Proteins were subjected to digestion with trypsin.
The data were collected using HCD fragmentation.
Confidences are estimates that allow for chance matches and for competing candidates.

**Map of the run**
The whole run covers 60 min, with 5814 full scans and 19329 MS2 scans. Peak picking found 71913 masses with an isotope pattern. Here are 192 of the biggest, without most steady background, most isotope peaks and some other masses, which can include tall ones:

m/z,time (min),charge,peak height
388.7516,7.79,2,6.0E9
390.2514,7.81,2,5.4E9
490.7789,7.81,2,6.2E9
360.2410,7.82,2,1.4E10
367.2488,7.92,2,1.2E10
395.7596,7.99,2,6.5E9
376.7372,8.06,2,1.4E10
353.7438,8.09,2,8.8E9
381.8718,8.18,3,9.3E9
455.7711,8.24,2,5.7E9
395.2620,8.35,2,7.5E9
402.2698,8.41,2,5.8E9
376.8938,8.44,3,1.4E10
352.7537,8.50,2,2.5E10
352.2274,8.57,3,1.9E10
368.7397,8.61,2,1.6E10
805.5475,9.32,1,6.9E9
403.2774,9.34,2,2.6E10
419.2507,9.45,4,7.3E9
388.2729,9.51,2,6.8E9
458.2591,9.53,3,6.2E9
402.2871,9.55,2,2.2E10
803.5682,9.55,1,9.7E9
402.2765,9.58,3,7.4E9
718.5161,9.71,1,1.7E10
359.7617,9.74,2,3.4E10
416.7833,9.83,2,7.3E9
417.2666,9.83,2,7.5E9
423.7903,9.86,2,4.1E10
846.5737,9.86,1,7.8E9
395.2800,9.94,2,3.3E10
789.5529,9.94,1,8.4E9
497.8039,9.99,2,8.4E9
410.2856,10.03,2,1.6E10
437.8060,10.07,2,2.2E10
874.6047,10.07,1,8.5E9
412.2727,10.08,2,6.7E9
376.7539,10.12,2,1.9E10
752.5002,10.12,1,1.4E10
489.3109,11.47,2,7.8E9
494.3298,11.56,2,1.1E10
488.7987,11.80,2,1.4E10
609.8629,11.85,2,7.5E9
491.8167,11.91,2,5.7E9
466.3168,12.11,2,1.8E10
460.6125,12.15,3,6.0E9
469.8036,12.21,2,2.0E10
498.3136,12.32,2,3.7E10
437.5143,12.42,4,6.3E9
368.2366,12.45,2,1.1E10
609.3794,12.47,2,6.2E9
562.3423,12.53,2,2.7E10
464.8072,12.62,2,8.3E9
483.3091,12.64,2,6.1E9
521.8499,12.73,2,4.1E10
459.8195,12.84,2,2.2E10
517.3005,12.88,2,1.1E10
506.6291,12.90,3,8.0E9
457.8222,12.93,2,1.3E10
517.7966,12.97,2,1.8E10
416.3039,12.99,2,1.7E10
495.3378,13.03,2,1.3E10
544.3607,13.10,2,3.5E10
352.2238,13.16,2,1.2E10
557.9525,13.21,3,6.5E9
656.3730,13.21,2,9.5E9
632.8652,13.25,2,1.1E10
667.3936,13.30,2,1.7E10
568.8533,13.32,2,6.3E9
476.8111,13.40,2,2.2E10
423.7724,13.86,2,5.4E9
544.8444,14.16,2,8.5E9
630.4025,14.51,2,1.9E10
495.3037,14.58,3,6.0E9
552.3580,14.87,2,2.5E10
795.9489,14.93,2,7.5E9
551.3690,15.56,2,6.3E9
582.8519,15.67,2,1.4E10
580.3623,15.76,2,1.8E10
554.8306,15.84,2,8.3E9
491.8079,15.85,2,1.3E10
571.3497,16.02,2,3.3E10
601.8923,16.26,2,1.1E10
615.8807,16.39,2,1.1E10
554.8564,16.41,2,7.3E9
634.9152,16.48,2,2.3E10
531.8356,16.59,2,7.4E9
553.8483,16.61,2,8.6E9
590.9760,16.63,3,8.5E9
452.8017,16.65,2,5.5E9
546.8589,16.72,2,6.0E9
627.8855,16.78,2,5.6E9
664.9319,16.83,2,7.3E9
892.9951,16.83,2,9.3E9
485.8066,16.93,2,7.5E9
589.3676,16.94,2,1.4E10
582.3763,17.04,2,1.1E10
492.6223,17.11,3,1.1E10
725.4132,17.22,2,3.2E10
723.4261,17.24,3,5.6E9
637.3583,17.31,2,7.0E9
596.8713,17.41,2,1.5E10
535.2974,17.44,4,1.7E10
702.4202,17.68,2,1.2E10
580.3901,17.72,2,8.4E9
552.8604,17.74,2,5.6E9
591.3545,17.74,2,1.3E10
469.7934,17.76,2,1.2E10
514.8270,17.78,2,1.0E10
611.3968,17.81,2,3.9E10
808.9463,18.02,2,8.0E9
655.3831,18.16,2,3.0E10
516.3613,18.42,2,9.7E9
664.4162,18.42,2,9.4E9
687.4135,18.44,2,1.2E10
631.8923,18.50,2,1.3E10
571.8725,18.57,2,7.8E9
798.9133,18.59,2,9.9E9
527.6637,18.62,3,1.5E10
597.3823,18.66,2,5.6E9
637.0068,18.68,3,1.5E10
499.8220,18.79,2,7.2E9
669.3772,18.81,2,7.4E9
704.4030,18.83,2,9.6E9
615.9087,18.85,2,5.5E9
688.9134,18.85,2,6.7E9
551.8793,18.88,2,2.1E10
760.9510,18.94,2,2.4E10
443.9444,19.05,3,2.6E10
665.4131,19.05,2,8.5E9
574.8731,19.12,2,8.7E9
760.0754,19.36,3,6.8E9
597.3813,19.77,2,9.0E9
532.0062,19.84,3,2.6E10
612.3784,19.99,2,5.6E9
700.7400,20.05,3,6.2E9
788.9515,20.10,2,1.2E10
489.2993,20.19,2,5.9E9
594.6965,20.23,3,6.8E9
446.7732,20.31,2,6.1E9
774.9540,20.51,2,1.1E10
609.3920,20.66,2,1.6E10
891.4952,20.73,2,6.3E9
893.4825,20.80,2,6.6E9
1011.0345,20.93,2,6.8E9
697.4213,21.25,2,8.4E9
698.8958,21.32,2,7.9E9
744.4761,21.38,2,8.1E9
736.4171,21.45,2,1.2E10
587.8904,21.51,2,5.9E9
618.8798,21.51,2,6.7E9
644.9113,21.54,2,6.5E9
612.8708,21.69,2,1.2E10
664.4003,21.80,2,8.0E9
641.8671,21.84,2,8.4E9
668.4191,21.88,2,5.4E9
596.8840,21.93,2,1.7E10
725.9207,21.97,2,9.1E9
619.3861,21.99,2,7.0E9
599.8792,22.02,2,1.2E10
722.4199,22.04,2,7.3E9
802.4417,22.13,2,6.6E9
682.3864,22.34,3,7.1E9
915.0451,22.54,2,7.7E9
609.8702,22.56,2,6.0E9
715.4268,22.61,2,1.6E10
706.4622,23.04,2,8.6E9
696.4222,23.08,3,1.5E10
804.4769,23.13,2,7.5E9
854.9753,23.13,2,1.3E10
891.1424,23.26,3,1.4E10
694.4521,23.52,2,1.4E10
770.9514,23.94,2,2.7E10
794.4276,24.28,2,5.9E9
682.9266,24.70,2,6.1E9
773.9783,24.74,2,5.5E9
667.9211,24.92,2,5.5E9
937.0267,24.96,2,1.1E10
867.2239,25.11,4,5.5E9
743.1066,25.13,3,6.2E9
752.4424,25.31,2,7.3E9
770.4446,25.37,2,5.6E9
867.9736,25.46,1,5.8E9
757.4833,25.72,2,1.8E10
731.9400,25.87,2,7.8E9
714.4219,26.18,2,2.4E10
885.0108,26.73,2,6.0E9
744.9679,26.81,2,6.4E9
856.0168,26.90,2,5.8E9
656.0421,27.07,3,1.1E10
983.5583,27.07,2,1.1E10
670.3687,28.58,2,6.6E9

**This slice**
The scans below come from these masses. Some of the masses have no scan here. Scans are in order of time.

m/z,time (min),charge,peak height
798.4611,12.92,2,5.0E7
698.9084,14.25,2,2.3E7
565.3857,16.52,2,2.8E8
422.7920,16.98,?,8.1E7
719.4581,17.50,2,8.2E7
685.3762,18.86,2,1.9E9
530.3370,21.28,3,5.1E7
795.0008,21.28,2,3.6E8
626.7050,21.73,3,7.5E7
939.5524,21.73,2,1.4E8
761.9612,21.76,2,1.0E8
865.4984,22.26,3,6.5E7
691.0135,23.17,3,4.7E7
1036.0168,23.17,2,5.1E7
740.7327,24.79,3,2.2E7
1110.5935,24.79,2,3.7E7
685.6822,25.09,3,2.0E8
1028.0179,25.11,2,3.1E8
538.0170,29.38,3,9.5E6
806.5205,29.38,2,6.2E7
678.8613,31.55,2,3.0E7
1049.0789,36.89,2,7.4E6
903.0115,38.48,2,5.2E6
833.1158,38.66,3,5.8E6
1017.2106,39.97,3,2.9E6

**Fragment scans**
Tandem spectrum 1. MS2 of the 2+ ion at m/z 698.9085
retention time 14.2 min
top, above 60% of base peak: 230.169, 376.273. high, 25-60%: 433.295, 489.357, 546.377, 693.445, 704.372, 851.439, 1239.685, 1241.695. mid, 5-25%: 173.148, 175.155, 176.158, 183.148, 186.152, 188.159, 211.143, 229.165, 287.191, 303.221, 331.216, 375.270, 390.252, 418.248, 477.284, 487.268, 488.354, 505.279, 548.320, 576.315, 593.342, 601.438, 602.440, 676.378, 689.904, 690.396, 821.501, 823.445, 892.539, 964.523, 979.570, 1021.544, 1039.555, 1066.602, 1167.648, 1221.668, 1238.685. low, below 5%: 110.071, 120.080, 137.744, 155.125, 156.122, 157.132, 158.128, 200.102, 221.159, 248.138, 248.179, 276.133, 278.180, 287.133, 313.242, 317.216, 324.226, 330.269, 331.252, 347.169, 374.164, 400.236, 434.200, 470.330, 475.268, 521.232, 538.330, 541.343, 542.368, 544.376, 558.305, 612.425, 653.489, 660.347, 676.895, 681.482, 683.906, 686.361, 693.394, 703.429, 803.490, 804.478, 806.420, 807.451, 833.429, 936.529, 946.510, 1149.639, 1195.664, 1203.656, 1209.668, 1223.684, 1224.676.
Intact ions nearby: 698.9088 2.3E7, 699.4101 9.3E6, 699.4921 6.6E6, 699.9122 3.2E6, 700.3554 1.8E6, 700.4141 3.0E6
Call: [+229.1629]-TSSAQFIGK[+229.1629] (prob. 99%)
Fragment assignments:
| m/z | ion |
|---|---|
| 376.273 | y(1) |
| 433.295 | y(2) |
| 546.377 | y(3) |
| 693.445 | y(4) |
| 821.501 | y(5) |
| 892.539 | y(6) |
| 979.570 | y(7) |
| 1066.602 | y(8) |
| 331.216 | b(1) |
| 418.248 | b(2) |
| 505.279 | b(3) |
| 576.315 | b(4) |
| 704.372 | b(5) |
| 851.439 | b(6) |
| 964.523 | b(7) |
| 1021.544 | b(8) |
| 804.478 | y(5)-NH3 |
| 400.236 | b(2)-H2O |
| 487.268 | b(3)-H2O |
| 558.305 | b(4)-H2O |
| 686.361 | b(5)-H2O |
| 833.429 | b(6)-H2O |
| 946.510 | b(7)-H2O |
| 303.221 | a(1) |
| 390.252 | a(2) |
| 477.284 | a(3) |
| 548.320 | a(4) |
| 676.378 | a(5) |
| 823.445 | a(6) |
| 936.529 | a(7) |
| 689.904 | precursor-H2O^2+ |
| 690.396 | precursor-NH3^2+ |
| 200.102 | int(AQ) |
| 248.138 | int(QF-CO) |
| 276.133 | int(QF) |
| 287.133 | int(SAQ) |
| 347.169 | int(AQF) |
| 374.164 | int(SSAQ) |
| 434.200 | int(SAQF) |
| 120.080 | immonium F |
| 230.169 | whole tag |

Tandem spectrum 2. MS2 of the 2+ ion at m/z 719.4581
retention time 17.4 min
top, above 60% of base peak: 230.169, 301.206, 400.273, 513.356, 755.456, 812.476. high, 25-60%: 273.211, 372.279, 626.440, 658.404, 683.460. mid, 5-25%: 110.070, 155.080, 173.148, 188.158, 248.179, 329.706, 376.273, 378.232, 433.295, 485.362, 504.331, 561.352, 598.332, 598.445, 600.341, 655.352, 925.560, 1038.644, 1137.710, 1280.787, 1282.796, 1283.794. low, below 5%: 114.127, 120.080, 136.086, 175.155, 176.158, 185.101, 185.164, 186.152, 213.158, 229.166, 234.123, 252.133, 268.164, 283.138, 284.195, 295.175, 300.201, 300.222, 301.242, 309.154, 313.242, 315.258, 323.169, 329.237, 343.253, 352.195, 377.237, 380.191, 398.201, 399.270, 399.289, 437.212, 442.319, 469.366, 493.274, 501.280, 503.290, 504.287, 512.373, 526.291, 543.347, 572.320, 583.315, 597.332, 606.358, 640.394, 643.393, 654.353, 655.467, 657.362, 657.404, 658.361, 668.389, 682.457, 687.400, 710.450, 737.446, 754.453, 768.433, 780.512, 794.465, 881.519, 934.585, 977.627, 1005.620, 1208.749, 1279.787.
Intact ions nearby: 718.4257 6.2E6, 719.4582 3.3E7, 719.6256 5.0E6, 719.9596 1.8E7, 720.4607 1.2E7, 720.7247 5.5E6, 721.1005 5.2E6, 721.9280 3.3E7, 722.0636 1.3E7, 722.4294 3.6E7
Call: [+229.1629]-AVLLGPPGAGK[+229.1629] (prob. 99%)
Fragment assignments:
| m/z | ion |
|---|---|
| 376.273 | y(1) |
| 433.295 | y(2) |
| 504.331 | y(3) |
| 561.352 | y(4) |
| 658.404 | y(5) |
| 329.706 | y(5)^2+ |
| 755.456 | y(6) |
| 378.232 | y(6)^2+ |
| 812.476 | y(7) |
| 925.560 | y(8) |
| 1038.644 | y(9) |
| 1137.710 | y(10) |
| 301.206 | b(1) |
| 400.273 | b(2) |
| 513.356 | b(3) |
| 626.440 | b(4) |
| 683.460 | b(5) |
| 780.512 | b(6) |
| 934.585 | b(8) |
| 1005.620 | b(9) |
| 273.211 | a(1) |
| 372.279 | a(2) |
| 485.362 | a(3) |
| 598.445 | a(4) |
| 655.467 | a(5) |
| 977.627 | a(9) |
| 710.450 | precursor-H2O^2+ |
| 155.080 | int(GP) |
| 185.164 | int(VL-CO) |
| 213.158 | int(VL) |
| 252.133 | int(GPP) |
| 268.164 | int(LGP) |
| 283.138 | int(PGAG) |
| 284.195 | int(LLG) |
| 309.154 | int(GPPG) |
| 323.169 | int(PPGA) |
| 380.191 | int(PPGAG) |
| 230.169 | whole tag |

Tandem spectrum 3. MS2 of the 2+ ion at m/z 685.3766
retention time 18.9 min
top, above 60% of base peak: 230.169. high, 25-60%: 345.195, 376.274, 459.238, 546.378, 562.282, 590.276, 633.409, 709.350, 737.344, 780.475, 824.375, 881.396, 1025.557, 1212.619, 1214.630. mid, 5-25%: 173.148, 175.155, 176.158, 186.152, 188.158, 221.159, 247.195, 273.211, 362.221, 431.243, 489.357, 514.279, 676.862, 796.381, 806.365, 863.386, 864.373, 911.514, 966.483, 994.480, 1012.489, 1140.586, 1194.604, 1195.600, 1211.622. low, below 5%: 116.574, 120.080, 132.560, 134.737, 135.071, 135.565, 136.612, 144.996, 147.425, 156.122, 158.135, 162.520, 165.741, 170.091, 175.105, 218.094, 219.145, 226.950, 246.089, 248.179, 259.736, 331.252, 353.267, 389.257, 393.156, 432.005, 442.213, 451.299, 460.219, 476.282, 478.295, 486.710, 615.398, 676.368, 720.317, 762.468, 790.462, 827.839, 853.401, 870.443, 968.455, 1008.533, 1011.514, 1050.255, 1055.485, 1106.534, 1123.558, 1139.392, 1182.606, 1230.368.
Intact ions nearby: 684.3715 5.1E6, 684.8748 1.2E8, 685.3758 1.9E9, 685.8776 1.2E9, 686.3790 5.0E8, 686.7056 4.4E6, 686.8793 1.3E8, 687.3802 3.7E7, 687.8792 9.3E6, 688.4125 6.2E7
Call: [+229.1629]-DNMFSGLK[+229.1629] (prob. 99%)
Fragment assignments:
| m/z | ion |
|---|---|
| 376.274 | y(1) |
| 489.357 | y(2) |
| 546.378 | y(3) |
| 633.409 | y(4) |
| 780.475 | y(5) |
| 911.514 | y(6) |
| 1025.557 | y(7) |
| 345.195 | b(1) |
| 459.238 | b(2) |
| 590.276 | b(3) |
| 737.344 | b(4) |
| 824.375 | b(5) |
| 881.396 | b(6) |
| 994.480 | b(7) |
| 615.398 | y(4)-H2O |
| 762.468 | y(5)-H2O |
| 1008.533 | y(7)-NH3 |
| 442.213 | b(2)-NH3 |
| 720.317 | b(4)-NH3 |
| 806.365 | b(5)-H2O |
| 863.386 | b(6)-H2O |
| 864.373 | b(6)-NH3 |
| 431.243 | a(2) |
| 562.282 | a(3) |
| 709.350 | a(4) |
| 796.381 | a(5) |
| 853.401 | a(6) |
| 966.483 | a(7) |
| 676.368 | precursor-H2O^2+ |
| 676.862 | precursor-NH3^2+ |
| 218.094 | int(NM-CO) |
| 246.089 | int(NM) |
| 393.156 | int(NMF) |
| 120.080 | immonium F |
| 230.169 | whole tag |

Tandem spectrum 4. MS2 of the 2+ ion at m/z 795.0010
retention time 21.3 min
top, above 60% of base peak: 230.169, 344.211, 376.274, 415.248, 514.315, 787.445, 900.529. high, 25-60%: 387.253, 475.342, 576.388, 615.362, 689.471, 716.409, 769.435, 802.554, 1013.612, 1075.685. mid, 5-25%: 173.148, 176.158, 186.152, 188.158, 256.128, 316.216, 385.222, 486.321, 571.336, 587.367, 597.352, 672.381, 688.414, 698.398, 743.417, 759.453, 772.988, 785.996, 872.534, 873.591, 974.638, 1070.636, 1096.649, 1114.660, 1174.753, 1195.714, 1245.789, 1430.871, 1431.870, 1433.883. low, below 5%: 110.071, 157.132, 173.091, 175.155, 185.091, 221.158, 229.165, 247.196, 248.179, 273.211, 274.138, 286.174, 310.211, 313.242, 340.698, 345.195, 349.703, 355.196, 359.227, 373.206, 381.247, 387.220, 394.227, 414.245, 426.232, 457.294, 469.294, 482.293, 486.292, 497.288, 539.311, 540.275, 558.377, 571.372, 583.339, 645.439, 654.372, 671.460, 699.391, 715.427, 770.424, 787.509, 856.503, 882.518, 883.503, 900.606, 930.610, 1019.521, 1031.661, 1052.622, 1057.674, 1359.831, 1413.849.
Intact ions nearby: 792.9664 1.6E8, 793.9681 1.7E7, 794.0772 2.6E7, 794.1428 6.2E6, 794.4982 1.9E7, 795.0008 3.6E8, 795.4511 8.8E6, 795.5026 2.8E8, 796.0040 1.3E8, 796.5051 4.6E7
Call: [+229.1629]-NAVTTAILTVK[+229.1629] (prob. 99%)
Fragment assignments:
| m/z | ion |
|---|---|
| 376.274 | y(1) |
| 475.342 | y(2) |
| 576.388 | y(3) |
| 689.471 | y(4) |
| 802.554 | y(5) |
| 873.591 | y(6) |
| 974.638 | y(7) |
| 1075.685 | y(8) |
| 1174.753 | y(9) |
| 1245.789 | y(10) |
| 344.211 | b(1) |
| 415.248 | b(2) |
| 514.315 | b(3) |
| 615.362 | b(4) |
| 716.409 | b(5) |
| 787.445 | b(6) |
| 900.529 | b(7) |
| 1013.612 | b(8) |
| 1114.660 | b(9) |
| 558.377 | y(3)-H2O |
| 671.460 | y(4)-H2O |
| 1057.674 | y(8)-H2O |
| 497.288 | b(3)-NH3 |
| 597.352 | b(4)-H2O |
| 698.398 | b(5)-H2O |
| 769.435 | b(6)-H2O |
| 770.424 | b(6)-NH3 |
| 882.518 | b(7)-H2O |
| 883.503 | b(7)-NH3 |
| 1096.649 | b(9)-H2O |
| 1195.714 | b(10)-H2O |
| 316.216 | a(1) |
| 387.253 | a(2) |
| 486.321 | a(3) |
| 587.367 | a(4) |
| 688.414 | a(5) |
| 759.453 | a(6) |
| 872.534 | a(7) |
| 785.996 | precursor-H2O^2+ |
| 173.091 | int(TA) |
| 256.128 | int(TTA-H2O) |
| 274.138 | int(TTA) |
| 286.174 | int(TAI) |
| 373.206 | int(AVTT) |
| 387.220 | int(TTAI) |
| 230.169 | whole tag |

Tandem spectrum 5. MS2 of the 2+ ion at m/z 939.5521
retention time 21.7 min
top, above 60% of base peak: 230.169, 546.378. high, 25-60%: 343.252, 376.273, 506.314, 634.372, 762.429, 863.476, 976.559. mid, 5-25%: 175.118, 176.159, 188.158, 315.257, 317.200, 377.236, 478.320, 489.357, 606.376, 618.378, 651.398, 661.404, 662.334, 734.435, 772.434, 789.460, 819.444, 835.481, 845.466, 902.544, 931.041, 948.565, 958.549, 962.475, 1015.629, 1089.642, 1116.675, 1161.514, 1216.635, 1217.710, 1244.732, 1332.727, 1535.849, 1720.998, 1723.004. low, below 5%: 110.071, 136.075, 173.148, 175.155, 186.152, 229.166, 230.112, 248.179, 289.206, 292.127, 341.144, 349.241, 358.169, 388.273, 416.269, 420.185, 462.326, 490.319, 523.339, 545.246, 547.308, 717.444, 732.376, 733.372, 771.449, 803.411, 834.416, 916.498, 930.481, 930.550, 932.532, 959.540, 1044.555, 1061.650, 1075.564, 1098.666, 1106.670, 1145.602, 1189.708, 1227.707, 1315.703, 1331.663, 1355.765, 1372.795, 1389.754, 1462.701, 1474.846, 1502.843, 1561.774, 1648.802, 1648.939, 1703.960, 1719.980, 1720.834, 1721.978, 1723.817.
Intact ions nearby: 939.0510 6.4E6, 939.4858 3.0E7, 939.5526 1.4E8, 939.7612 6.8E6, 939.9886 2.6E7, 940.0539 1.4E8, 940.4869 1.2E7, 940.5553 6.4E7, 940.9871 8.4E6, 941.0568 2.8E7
Call: [+229.1629]-LYQQTLLQDGLK[+229.1629] (prob. 99%)
Fragment assignments:
| m/z | ion |
|---|---|
| 376.273 | y(1) |
| 489.357 | y(2) |
| 546.378 | y(3) |
| 661.404 | y(4) |
| 789.460 | y(5) |
| 902.544 | y(6) |
| 1015.629 | y(7) |
| 1116.675 | y(8) |
| 1244.732 | y(9) |
| 1372.795 | y(10) |
| 1535.849 | y(11) |
| 343.252 | b(1) |
| 506.314 | b(2) |
| 634.372 | b(3) |
| 762.429 | b(4) |
| 863.476 | b(5) |
| 976.559 | b(6) |
| 1089.642 | b(7) |
| 1217.710 | b(8) |
| 1332.727 | b(9) |
| 1389.754 | b(10) |
| 1502.843 | b(11) |
| 771.449 | y(5)-H2O |
| 772.434 | y(5)-NH3 |
| 1098.666 | y(8)-H2O |
| 1227.707 | y(9)-NH3 |
| 1355.765 | y(10)-NH3 |
| 845.466 | b(5)-H2O |
| 958.549 | b(6)-H2O |
| 959.540 | b(6)-NH3 |
| 1315.703 | b(9)-NH3 |
| 315.257 | a(1) |
| 478.320 | a(2) |
| 606.376 | a(3) |
| 734.435 | a(4) |
| 835.481 | a(5) |
| 948.565 | a(6) |
| 1061.650 | a(7) |
| 1189.708 | a(8) |
| 1474.846 | a(11) |
| 930.550 | precursor-H2O^2+ |
| 931.041 | precursor-NH3^2+ |
| 230.112 | int(QT) |
| 292.127 | int(YQ) |
| 358.169 | int(QQT) |
| 420.185 | int(YQQ) |
| 136.075 | immonium Y |
| 230.169 | whole tag |

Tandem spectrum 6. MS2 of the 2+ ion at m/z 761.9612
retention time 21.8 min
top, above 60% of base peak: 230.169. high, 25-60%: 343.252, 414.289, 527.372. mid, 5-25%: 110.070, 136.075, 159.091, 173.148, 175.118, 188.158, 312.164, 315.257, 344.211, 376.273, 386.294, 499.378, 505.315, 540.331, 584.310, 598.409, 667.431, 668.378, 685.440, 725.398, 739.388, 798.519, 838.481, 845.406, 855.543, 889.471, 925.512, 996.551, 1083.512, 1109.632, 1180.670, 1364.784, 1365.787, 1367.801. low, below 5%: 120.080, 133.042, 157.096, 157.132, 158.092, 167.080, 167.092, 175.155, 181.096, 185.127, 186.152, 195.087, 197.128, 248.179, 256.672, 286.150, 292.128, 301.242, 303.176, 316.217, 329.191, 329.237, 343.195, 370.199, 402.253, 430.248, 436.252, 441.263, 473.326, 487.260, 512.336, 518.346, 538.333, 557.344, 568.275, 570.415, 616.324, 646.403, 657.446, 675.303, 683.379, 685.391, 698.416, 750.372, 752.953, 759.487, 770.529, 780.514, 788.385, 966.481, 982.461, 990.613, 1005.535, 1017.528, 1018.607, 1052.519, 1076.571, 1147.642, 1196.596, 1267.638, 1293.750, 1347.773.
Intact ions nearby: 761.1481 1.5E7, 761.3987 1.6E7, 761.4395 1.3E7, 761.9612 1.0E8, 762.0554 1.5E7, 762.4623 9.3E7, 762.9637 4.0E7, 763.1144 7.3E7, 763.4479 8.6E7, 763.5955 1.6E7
Call: [+229.1629]-LALASLGYEK[+229.1629] (prob. 99%)
Fragment assignments:
| m/z | ion |
|---|---|
| 376.273 | y(1) |
| 505.315 | y(2) |
| 668.378 | y(3) |
| 725.398 | y(4) |
| 838.481 | y(5) |
| 925.512 | y(6) |
| 996.551 | y(7) |
| 1109.632 | y(8) |
| 1180.670 | y(9) |
| 343.252 | b(1) |
| 414.289 | b(2) |
| 527.372 | b(3) |
| 598.409 | b(4) |
| 685.440 | b(5) |
| 798.519 | b(6) |
| 855.543 | b(7) |
| 1018.607 | b(8) |
| 1147.642 | b(9) |
| 667.431 | b(5)-H2O |
| 780.514 | b(6)-H2O |
| 315.257 | a(1) |
| 386.294 | a(2) |
| 499.378 | a(3) |
| 570.415 | a(4) |
| 657.446 | a(5) |
| 770.529 | a(6) |
| 990.613 | a(8) |
| 752.953 | precursor-H2O^2+ |
| 157.132 | int(AL-CO) |
| 185.127 | int(AL) |
| 343.195 | int(ALAS) |
| 136.075 | immonium Y |
| 230.169 | whole tag |

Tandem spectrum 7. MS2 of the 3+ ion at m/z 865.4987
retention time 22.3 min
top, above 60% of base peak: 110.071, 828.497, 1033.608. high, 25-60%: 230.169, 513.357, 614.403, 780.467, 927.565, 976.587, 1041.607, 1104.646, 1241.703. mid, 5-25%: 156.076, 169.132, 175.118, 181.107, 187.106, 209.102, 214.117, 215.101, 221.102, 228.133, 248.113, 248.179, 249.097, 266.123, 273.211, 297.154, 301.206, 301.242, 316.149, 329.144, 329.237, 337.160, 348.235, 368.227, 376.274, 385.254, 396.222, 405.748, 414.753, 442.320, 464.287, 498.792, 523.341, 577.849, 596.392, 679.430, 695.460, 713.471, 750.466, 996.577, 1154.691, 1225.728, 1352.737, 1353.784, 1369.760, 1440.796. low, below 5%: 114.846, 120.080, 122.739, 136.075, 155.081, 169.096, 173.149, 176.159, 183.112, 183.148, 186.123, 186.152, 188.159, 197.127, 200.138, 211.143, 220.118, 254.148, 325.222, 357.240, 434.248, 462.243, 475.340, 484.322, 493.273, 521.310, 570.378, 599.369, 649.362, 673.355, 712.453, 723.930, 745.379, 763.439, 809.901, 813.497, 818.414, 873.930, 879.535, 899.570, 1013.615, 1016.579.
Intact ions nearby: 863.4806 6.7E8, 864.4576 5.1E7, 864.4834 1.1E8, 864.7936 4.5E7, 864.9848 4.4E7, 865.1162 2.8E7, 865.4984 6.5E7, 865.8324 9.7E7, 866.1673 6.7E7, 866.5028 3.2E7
Call: [+229.1629]-VLATVDVNLAQHAGPVPAQVPLR (prob. 99%)
Fragment assignments:
| m/z | ion |
|---|---|
| 175.118 | y(1) |
| 385.254 | y(3) |
| 484.322 | y(4) |
| 780.467 | y(7) |
| 879.535 | y(8) |
| 976.587 | y(9) |
| 1033.608 | y(10) |
| 1104.646 | y(11) |
| 1241.703 | y(12) |
| 1369.760 | y(13) |
| 1440.796 | y(14) |
| 329.237 | b(1) |
| 442.320 | b(2) |
| 513.357 | b(3) |
| 614.403 | b(4) |
| 713.471 | b(5) |
| 828.497 | b(6) |
| 927.565 | b(7) |
| 1041.607 | b(8) |
| 1154.691 | b(9) |
| 1225.728 | b(10) |
| 1353.784 | b(11) |
| 368.227 | y(3)-NH3 |
| 763.439 | y(7)-NH3 |
| 1016.579 | y(10)-NH3 |
| 1352.737 | y(13)-NH3 |
| 596.392 | b(4)-H2O |
| 695.460 | b(5)-H2O |
| 301.242 | a(1) |
| 899.570 | a(7) |
| 1013.615 | a(8) |
| 155.081 | int(GP) |
| 169.096 | int(PA) |
| 169.132 | int(PV-CO) |
| 181.107 | int(HA-CO) |
| 183.148 | int(PL-CO) |
| 186.123 | int(VN-CO) |
| 187.106 | int(VD-CO) |
| 197.127 | int(PV) |
| 200.138 | int(NL-CO) |
| 209.102 | int(HA) |
| 211.143 | int(PL) |
| 214.117 | int(VN) |
| 215.101 | int(VD) |
| 228.133 | int(NL) |
| 254.148 | int(GPV) |
| 266.123 | int(QH) |
| 297.154 | int(PAQ) |
| 316.149 | int(TVD) |
| 329.144 | int(DVN) |
| 337.160 | int(AQH) |
| 396.222 | int(VPAQ) |
| 493.273 | int(PVPAQ) |
| 110.071 | immonium H |
| 230.169 | whole tag |

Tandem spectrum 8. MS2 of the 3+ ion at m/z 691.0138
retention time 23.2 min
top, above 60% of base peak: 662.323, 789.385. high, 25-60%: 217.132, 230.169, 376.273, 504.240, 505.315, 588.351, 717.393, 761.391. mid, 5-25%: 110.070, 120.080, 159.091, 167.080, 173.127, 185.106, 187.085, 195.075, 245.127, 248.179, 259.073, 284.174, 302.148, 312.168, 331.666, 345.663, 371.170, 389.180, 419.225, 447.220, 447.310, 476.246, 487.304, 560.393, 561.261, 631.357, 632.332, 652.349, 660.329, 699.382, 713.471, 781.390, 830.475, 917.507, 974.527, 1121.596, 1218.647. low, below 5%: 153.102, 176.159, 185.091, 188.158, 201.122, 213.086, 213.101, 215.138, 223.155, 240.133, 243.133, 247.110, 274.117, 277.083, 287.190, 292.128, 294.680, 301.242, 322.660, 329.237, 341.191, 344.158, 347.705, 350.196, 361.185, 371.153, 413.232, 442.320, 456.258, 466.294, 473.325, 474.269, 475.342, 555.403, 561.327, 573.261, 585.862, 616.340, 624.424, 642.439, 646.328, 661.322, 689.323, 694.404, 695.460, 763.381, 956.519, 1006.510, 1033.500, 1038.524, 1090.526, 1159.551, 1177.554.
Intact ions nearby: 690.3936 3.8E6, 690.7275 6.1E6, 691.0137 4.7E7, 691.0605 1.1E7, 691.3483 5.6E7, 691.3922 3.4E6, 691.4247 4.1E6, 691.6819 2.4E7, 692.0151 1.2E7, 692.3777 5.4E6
Call: [+229.1629]-GC[+57.0215]GWVPFGSLEM[+15.9949]EK[+229.1629] (prob. 99%)
Fragment assignments:
| m/z | ion |
|---|---|
| 376.273 | y(1) |
| 505.315 | y(2) |
| 652.349 | y(3) |
| 781.390 | y(4) |
| 1038.524 | y(7) |
| 287.190 | b(1) |
| 447.220 | b(2) |
| 504.240 | b(3) |
| 789.385 | b(5) |
| 1033.500 | b(7) |
| 1090.526 | b(8) |
| 1177.554 | b(9) |
| 487.304 | y(2)-H2O |
| 588.351 | y(3)-CH4SO |
| 717.393 | y(4)-CH4SO |
| 763.381 | y(4)-H2O |
| 830.475 | y(5)-CH4SO |
| 917.507 | y(6)-CH4SO |
| 974.527 | y(7)-CH4SO |
| 1121.596 | y(8)-CH4SO |
| 1218.647 | y(9)-CH4SO |
| 1159.551 | b(9)-H2O |
| 419.225 | a(2) |
| 476.246 | a(3) |
| 761.391 | a(5) |
| 274.117 | int(FGS-H2O) |
| 292.128 | int(FGS) |
| 302.148 | int(PFG) |
| 389.180 | int(PFGS) |
| 120.080 | immonium F |
| 159.091 | immonium W |
| 230.169 | whole tag |

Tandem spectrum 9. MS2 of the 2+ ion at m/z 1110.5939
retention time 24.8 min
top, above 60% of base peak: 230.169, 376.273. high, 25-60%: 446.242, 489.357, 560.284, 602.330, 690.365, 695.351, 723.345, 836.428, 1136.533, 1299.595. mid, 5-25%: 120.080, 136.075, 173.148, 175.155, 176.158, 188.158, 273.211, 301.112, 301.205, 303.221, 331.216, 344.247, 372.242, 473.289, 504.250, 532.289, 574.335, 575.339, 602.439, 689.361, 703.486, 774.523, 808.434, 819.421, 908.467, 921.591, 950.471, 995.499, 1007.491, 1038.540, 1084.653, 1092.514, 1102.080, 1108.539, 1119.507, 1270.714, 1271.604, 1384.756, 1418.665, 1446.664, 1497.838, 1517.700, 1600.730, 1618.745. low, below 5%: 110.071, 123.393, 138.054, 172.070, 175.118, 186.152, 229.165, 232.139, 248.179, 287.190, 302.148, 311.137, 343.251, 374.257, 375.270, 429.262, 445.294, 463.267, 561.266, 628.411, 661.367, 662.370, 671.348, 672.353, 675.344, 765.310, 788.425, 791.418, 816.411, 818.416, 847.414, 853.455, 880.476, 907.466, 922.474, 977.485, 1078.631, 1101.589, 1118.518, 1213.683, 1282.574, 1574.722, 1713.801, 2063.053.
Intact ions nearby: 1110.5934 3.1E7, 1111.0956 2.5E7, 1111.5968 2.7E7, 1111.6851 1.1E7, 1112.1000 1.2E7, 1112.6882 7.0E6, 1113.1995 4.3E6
Call: [+229.1629]-TDNYINGEYFATIIK[+229.1629] (prob. 99%)
Fragment assignments:
| m/z | ion |
|---|---|
| 376.273 | y(1) |
| 489.357 | y(2) |
| 602.439 | y(3) |
| 703.486 | y(4) |
| 774.523 | y(5) |
| 921.591 | y(6) |
| 1084.653 | y(7) |
| 1270.714 | y(9) |
| 1384.756 | y(10) |
| 1497.838 | y(11) |
| 331.216 | b(1) |
| 446.242 | b(2) |
| 560.284 | b(3) |
| 723.345 | b(4) |
| 836.428 | b(5) |
| 950.471 | b(6) |
| 1007.491 | b(7) |
| 1136.533 | b(8) |
| 1299.595 | b(9) |
| 1446.664 | b(10) |
| 1517.700 | b(11) |
| 1618.745 | b(12) |
| 818.416 | b(5)-H2O |
| 1118.518 | b(8)-H2O |
| 1119.507 | b(8)-NH3 |
| 1282.574 | b(9)-NH3 |
| 1600.730 | b(12)-H2O |
| 303.221 | a(1) |
| 532.289 | a(3) |
| 695.351 | a(4) |
| 808.434 | a(5) |
| 922.474 | a(6) |
| 1108.539 | a(8) |
| 1271.604 | a(9) |
| 1418.665 | a(10) |
| 1101.589 | precursor-H2O^2+ |
| 1102.080 | precursor-NH3^2+ |
| 172.070 | int(NG) |
| 301.112 | int(NGE) |
| 311.137 | int(YF) |
| 120.080 | immonium F |
| 136.075 | immonium Y |
| 230.169 | whole tag |

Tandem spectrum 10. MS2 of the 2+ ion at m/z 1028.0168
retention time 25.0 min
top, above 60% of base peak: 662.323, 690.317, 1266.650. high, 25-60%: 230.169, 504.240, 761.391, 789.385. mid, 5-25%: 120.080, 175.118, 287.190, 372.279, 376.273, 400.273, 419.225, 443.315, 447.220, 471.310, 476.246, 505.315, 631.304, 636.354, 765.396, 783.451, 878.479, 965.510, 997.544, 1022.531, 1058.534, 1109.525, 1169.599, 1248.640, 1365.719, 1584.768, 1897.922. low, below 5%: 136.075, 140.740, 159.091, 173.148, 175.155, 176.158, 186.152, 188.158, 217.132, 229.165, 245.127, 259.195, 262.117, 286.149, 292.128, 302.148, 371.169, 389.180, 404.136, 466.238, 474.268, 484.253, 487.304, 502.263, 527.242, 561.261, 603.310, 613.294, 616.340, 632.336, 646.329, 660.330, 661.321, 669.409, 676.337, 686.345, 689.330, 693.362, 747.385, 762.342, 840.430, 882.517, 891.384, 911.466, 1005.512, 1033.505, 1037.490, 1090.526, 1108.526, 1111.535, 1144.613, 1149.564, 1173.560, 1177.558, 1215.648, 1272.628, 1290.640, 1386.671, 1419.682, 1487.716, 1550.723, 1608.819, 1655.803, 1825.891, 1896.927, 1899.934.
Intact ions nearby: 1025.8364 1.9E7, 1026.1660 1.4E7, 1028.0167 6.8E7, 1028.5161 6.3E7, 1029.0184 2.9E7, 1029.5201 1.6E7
Relative to scan 8, the neutral mass is about 16.00 Da lighter. Recurring here: scan 8's b(2), b(3), b(5), b(7), b(8), b(9), y(1) and y(2). Shifted by that mass: scan 8's y(3) to 636.354, y(4) to 765.396, y(7) to 1022.531.
Call: [+229.1629]-GC[+57.0215]GWVPFGSLEMEK[+229.1629] (prob. 99%)
Fragment assignments:
| m/z | ion |
|---|---|
| 376.273 | y(1) |
| 505.315 | y(2) |
| 636.354 | y(3) |
| 765.396 | y(4) |
| 878.479 | y(5) |
| 965.510 | y(6) |
| 1022.531 | y(7) |
| 1169.599 | y(8) |
| 1266.650 | y(9) |
| 1365.719 | y(10) |
| 1608.819 | y(12) |
| 287.190 | b(1) |
| 447.220 | b(2) |
| 504.240 | b(3) |
| 690.317 | b(4) |
| 789.385 | b(5) |
| 1033.505 | b(7) |
| 1090.526 | b(8) |
| 1177.558 | b(9) |
| 1290.640 | b(10) |
| 1419.682 | b(11) |
| 1550.723 | b(12) |
| 487.304 | y(2)-H2O |
| 747.385 | y(4)-H2O |
| 1005.512 | y(7)-NH3 |
| 1248.640 | y(9)-H2O |
| 1272.628 | b(10)-H2O |
| 259.195 | a(1) |
| 419.225 | a(2) |
| 476.246 | a(3) |
| 662.323 | a(4) |
| 761.391 | a(5) |
| 1149.564 | a(9) |
| 217.132 | int(PF-CO) |
| 245.127 | int(PF) |
| 292.128 | int(FGS) |
| 302.148 | int(PFG) |
| 389.180 | int(PFGS) |
| 404.136 | int(C[+57.0215]GW) |
| 502.263 | int(PFGSL) |
| 631.304 | int(PFGSLE) |
| 120.080 | immonium F |
| 159.091 | immonium W |
| 230.169 | whole tag |

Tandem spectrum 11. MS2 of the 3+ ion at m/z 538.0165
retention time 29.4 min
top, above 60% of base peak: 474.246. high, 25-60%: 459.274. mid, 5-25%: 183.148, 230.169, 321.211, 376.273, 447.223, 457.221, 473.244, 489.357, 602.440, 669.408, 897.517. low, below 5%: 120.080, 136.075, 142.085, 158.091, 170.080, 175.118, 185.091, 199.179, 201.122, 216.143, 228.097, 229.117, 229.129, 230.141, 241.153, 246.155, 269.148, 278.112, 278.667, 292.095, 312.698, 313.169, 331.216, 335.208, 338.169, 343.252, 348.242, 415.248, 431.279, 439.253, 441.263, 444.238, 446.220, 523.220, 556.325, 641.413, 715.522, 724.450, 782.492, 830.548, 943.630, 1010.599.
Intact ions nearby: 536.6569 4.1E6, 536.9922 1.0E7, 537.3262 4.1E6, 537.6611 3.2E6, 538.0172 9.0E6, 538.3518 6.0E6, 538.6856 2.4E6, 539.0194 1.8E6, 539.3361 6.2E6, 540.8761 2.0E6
Call: [+229.1629]-TQPILDILLK[+229.1629] (prob. 99%)
Fragment assignments:
| m/z | ion |
|---|---|
| 376.273 | y(1) |
| 489.357 | y(2) |
| 602.440 | y(3) |
| 715.522 | y(4) |
| 830.548 | y(5) |
| 943.630 | y(6) |
| 641.413 | y(9)^2+ |
| 331.216 | b(1) |
| 459.274 | b(2) |
| 556.325 | b(3) |
| 669.408 | b(4) |
| 782.492 | b(5) |
| 897.517 | b(6) |
| 1010.599 | b(7) |
| 441.263 | b(2)-H2O |
| 431.279 | a(2) |
| 201.122 | int(LD-CO) |
| 229.117 | int(LD) |
| 439.253 | int(PILD) |
| 230.169 | whole tag |

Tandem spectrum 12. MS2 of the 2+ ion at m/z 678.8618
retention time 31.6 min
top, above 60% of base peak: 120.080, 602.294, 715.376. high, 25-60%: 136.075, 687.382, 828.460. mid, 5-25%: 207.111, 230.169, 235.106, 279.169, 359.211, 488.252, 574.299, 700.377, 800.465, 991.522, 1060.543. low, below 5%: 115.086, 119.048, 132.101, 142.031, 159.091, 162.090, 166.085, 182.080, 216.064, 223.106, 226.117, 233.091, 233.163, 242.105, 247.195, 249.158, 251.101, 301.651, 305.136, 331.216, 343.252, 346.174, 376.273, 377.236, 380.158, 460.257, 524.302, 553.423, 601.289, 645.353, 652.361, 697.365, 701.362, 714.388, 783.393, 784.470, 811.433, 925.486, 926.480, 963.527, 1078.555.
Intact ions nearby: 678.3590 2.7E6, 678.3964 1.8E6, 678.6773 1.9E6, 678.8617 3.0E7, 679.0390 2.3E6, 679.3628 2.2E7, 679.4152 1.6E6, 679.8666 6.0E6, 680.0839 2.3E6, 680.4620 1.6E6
Call: [+229.1629]-EENIIYSFL (prob. 99%)
Fragment assignments:
| m/z | ion |
|---|---|
| 132.101 | y(1) |
| 279.169 | y(2) |
| 359.211 | b(1) |
| 488.252 | b(2) |
| 602.294 | b(3) |
| 715.376 | b(4) |
| 828.460 | b(5) |
| 991.522 | b(6) |
| 1078.555 | b(7) |
| 697.365 | b(4)-H2O |
| 811.433 | b(5)-NH3 |
| 1060.543 | b(7)-H2O |
| 331.216 | a(1) |
| 460.257 | a(2) |
| 574.299 | a(3) |
| 687.382 | a(4) |
| 800.465 | a(5) |
| 963.527 | a(6) |
| 207.111 | int(SF-CO) |
| 223.106 | int(YS-CO) |
| 233.091 | int(YS-H2O) |
| 235.106 | int(SF) |
| 251.101 | int(YS) |
| 120.080 | immonium F |
| 136.075 | immonium Y |
| 230.169 | whole tag |

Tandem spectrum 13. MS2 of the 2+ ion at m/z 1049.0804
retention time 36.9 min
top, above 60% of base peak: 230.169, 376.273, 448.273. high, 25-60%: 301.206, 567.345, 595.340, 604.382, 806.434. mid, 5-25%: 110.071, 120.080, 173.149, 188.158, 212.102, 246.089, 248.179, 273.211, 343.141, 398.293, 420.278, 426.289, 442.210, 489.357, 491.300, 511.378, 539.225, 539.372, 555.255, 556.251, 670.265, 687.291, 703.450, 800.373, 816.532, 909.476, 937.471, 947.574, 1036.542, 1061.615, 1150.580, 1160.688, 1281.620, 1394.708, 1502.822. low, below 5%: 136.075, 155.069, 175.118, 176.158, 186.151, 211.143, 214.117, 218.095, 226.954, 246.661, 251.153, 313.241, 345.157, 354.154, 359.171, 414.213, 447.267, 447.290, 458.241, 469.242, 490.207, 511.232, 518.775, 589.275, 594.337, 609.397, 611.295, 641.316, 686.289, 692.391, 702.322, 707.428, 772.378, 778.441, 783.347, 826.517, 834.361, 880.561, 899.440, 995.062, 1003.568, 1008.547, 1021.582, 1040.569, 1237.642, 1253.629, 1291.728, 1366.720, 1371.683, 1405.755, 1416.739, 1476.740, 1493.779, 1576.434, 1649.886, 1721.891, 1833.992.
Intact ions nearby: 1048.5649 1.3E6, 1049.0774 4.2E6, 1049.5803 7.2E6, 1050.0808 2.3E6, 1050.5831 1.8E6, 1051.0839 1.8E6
Call: [+229.1629]-AFFPNMVNMIVLDK[+229.1629] (prob. 99%)
Fragment assignments:
| m/z | ion |
|---|---|
| 376.273 | y(1) |
| 491.300 | y(2) |
| 604.382 | y(3) |
| 703.450 | y(4) |
| 816.532 | y(5) |
| 947.574 | y(6) |
| 1061.615 | y(7) |
| 1160.688 | y(8) |
| 1291.728 | y(9) |
| 1405.755 | y(10) |
| 1502.822 | y(11) |
| 1649.886 | y(12) |
| 301.206 | b(1) |
| 448.273 | b(2) |
| 595.340 | b(3) |
| 692.391 | b(4) |
| 806.434 | b(5) |
| 937.471 | b(6) |
| 1036.542 | b(7) |
| 1150.580 | b(8) |
| 1281.620 | b(9) |
| 1394.708 | b(10) |
| 1493.779 | b(11) |
| 1721.891 | b(13) |
| 1476.740 | b(11)-NH3 |
| 273.211 | a(1) |
| 420.278 | a(2) |
| 567.345 | a(3) |
| 778.441 | a(5) |
| 909.476 | a(6) |
| 1008.547 | a(7) |
| 1253.629 | a(9) |
| 1366.720 | a(10) |
| 1040.569 | precursor-NH3^2+ |
| 212.102 | int(PN) |
| 214.117 | int(VN) |
| 218.095 | int(NM-CO) |
| 246.089 | int(NM) |
| 343.141 | int(PNM) |
| 345.157 | int(NMV) |
| 359.171 | int(FPN) |
| 442.210 | int(PNMV) |
| 458.241 | int(VNMI) |
| 490.207 | int(FPNM) |
| 556.251 | int(PNMVN) |
| 687.291 | int(PNMVNM) |
| 120.080 | immonium F |
| 230.169 | whole tag |

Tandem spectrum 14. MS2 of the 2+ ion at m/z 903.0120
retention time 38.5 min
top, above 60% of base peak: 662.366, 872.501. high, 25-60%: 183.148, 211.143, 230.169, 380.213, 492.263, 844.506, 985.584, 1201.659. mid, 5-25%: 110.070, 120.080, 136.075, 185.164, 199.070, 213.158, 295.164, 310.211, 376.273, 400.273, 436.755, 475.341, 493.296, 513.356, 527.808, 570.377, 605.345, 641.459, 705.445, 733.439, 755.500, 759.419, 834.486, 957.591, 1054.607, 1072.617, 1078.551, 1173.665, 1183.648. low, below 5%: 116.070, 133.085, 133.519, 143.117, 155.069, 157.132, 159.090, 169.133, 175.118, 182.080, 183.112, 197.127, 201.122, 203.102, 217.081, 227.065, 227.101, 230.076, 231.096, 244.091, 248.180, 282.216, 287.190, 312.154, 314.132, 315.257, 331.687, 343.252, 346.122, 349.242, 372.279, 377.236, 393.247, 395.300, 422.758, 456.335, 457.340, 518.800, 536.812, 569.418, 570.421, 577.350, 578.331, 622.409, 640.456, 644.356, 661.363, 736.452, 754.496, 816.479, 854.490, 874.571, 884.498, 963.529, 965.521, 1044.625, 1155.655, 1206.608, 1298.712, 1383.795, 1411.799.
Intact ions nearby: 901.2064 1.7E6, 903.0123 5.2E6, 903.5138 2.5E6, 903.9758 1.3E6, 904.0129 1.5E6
Call: [+229.1629]-FDLGPLLSEPLVLY (prob. 99%)
Fragment assignments:
| m/z | ion |
|---|---|
| 182.080 | y(1) |
| 295.164 | y(2) |
| 377.236 | b(1) |
| 492.263 | b(2) |
| 605.345 | b(3) |
| 662.366 | b(4) |
| 759.419 | b(5) |
| 872.501 | b(6) |
| 985.584 | b(7) |
| 1072.617 | b(8) |
| 1201.659 | b(9) |
| 1298.712 | b(10) |
| 1411.799 | b(11) |
| 644.356 | b(4)-H2O |
| 854.490 | b(6)-H2O |
| 1054.607 | b(8)-H2O |
| 1183.648 | b(9)-H2O |
| 349.242 | a(1) |
| 577.350 | a(3) |
| 844.506 | a(6) |
| 957.591 | a(7) |
| 1044.625 | a(8) |
| 1173.665 | a(9) |
| 1383.795 | a(11) |
| 183.112 | int(LS-H2O) |
| 183.148 | int(PL-CO) |
| 185.164 | int(LV-CO) |
| 199.070 | int(SE-H2O) |
| 201.122 | int(LS) |
| 211.143 | int(PL) |
| 213.158 | int(LV) |
| 217.081 | int(SE) |
| 227.101 | int(EP) |
| 310.211 | int(PLV) |
| 314.132 | int(SEP) |
| 120.080 | immonium F |
| 136.075 | immonium Y |
| 230.169 | whole tag |

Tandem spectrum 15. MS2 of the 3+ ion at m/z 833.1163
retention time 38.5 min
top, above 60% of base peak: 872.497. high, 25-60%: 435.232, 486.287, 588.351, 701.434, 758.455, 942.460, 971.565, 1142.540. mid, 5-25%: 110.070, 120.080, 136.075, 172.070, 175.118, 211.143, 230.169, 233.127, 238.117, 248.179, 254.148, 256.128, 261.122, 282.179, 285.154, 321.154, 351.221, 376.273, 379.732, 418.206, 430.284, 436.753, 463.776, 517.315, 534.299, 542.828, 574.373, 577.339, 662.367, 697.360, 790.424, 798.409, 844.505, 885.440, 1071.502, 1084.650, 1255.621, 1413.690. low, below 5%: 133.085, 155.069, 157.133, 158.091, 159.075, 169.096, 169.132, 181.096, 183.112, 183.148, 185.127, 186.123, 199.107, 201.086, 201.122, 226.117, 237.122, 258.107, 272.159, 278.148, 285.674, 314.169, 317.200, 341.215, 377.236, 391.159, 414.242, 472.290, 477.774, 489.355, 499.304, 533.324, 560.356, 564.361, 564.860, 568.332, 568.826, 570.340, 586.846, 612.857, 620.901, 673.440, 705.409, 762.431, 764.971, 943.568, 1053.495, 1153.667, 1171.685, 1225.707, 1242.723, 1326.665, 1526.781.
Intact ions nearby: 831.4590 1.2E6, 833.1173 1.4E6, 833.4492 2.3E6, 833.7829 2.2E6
Call: [+229.1629]-SLSALGNVISALAEGSTYVPYR (prob. 99%)
Fragment assignments:
| m/z | ion |
|---|---|
| 175.118 | y(1) |
| 435.232 | y(3) |
| 534.299 | y(4) |
| 697.360 | y(5) |
| 798.409 | y(6) |
| 885.440 | y(7) |
| 942.460 | y(8) |
| 1071.502 | y(9) |
| 1142.540 | y(10) |
| 1255.621 | y(11) |
| 1326.665 | y(12) |
| 1413.690 | y(13) |
| 1526.781 | y(14) |
| 317.200 | b(1) |
| 430.284 | b(2) |
| 517.315 | b(3) |
| 588.351 | b(4) |
| 701.434 | b(5) |
| 758.455 | b(6) |
| 872.497 | b(7) |
| 971.565 | b(8) |
| 1084.650 | b(9) |
| 1171.685 | b(10) |
| 1242.723 | b(11) |
| 158.091 | y(1)-NH3 |
| 321.154 | y(2)-NH3 |
| 418.206 | y(3)-NH3 |
| 1053.495 | y(9)-H2O |
| 499.304 | b(3)-H2O |
| 570.340 | b(4)-H2O |
| 1153.667 | b(10)-H2O |
| 560.356 | a(4) |
| 673.440 | a(5) |
| 844.505 | a(7) |
| 943.568 | a(8) |
| 157.133 | int(AL-CO) |
| 159.075 | int(SA) |
| 172.070 | int(GN) |
| 183.112 | int(LS-H2O) |
| 185.127 | int(AL) |
| 201.086 | int(AE) |
| 201.122 | int(LS) |
| 233.127 | int(PY-CO) |
| 254.148 | int(LSA-H2O) |
| 258.107 | int(AEG) |
| 261.122 | int(PY) |
| 272.159 | int(LSA) |
| 285.154 | int(LGN) |
| 314.169 | int(LAE) |
| 136.075 | immonium Y |
| 230.169 | whole tag |

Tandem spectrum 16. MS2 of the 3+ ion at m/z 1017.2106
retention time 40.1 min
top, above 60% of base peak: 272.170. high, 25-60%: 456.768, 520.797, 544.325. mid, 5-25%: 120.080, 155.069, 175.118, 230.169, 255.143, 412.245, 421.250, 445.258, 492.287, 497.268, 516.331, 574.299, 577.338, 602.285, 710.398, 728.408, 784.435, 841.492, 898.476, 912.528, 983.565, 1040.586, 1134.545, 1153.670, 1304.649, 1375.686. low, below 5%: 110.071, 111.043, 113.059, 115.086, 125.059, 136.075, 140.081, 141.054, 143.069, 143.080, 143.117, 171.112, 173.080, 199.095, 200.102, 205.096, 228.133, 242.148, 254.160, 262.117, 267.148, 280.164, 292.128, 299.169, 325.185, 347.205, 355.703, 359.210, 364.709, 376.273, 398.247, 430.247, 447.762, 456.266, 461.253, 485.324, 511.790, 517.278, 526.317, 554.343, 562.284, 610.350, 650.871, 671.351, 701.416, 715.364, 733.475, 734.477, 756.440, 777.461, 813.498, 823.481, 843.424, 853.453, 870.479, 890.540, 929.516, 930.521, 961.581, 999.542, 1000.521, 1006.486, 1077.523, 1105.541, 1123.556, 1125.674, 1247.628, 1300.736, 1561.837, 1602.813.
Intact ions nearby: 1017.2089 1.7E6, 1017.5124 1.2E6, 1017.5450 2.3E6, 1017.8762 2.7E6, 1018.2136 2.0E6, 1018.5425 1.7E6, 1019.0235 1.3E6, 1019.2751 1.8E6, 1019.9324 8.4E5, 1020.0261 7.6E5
Call: [+229.1629]-AGSVPSLAAGLFFGGLAGLGAYQLSQDPR (prob. 99%)
Fragment assignments:
| m/z | ion |
|---|---|
| 175.118 | y(1) |
| 272.170 | y(2) |
| 602.285 | y(5) |
| 715.364 | y(6) |
| 843.424 | y(7) |
| 1006.486 | y(8) |
| 1077.523 | y(9) |
| 1134.545 | y(10) |
| 1247.628 | y(11) |
| 1304.649 | y(12) |
| 1375.686 | y(13) |
| 1602.813 | y(16) |
| 445.258 | b(3) |
| 544.325 | b(4) |
| 728.408 | b(6) |
| 841.492 | b(7) |
| 912.528 | b(8) |
| 983.565 | b(9) |
| 1040.586 | b(10) |
| 1153.670 | b(11) |
| 1300.736 | b(12) |
| 1561.837 | b(15) |
| 254.160 | y(2)-H2O |
| 255.143 | y(2)-NH3 |
| 526.317 | b(4)-H2O |
| 710.398 | b(6)-H2O |
| 823.481 | b(7)-H2O |
| 516.331 | a(4) |
| 813.498 | a(7) |
| 1125.674 | a(11) |
| 115.086 | int(AA-CO) |
| 143.080 | int(AA) |
| 143.117 | int(GL-CO) |
| 171.112 | int(GL) |
| 200.102 | int(AAG) |
| 205.096 | int(FG) |
| 228.133 | int(GGL) |
| 242.148 | int(QL) |
| 262.117 | int(FGG) |
| 292.128 | int(YQ) |
| 299.169 | int(GGLA) |
| 497.268 | int(PSLAAG) |
| 120.080 | immonium F |
| 136.075 | immonium Y |
| 230.169 | whole tag |

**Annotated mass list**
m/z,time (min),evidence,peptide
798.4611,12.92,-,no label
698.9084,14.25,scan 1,[+229.1629]-TSSAQFIGK[+229.1629]
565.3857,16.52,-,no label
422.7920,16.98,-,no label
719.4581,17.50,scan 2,[+229.1629]-AVLLGPPGAGK[+229.1629]
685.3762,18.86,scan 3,[+229.1629]-DNMFSGLK[+229.1629]
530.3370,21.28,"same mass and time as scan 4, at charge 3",[+229.1629]-NAVTTAILTVK[+229.1629]
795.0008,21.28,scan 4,[+229.1629]-NAVTTAILTVK[+229.1629]
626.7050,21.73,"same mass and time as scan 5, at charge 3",[+229.1629]-LYQQTLLQDGLK[+229.1629]
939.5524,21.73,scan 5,[+229.1629]-LYQQTLLQDGLK[+229.1629]
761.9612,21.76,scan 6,[+229.1629]-LALASLGYEK[+229.1629]
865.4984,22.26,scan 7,[+229.1629]-VLATVDVNLAQHAGPVPAQVPLR
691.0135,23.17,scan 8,[+229.1629]-GC[+57.0215]GWVPFGSLEM[+15.9949]EK[+229.1629]
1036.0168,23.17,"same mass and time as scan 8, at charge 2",[+229.1629]-GC[+57.0215]GWVPFGSLEM[+15.9949]EK[+229.1629]
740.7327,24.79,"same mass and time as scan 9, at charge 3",[+229.1629]-TDNYINGEYFATIIK[+229.1629]
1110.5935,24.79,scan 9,[+229.1629]-TDNYINGEYFATIIK[+229.1629]
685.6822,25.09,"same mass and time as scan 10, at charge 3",[+229.1629]-GC[+57.0215]GWVPFGSLEMEK[+229.1629]
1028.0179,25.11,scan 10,[+229.1629]-GC[+57.0215]GWVPFGSLEMEK[+229.1629]
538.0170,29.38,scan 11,[+229.1629]-TQPILDILLK[+229.1629]
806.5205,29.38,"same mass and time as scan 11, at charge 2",[+229.1629]-TQPILDILLK[+229.1629]
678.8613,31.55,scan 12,[+229.1629]-EENIIYSFL
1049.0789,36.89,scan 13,[+229.1629]-AFFPNMVNMIVLDK[+229.1629]
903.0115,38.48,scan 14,[+229.1629]-FDLGPLLSEPLVLY
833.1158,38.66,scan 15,[+229.1629]-SLSALGNVISALAEGSTYVPYR
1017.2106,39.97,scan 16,[+229.1629]-AGSVPSLAAGLFFGGLAGLGAYQLSQDPR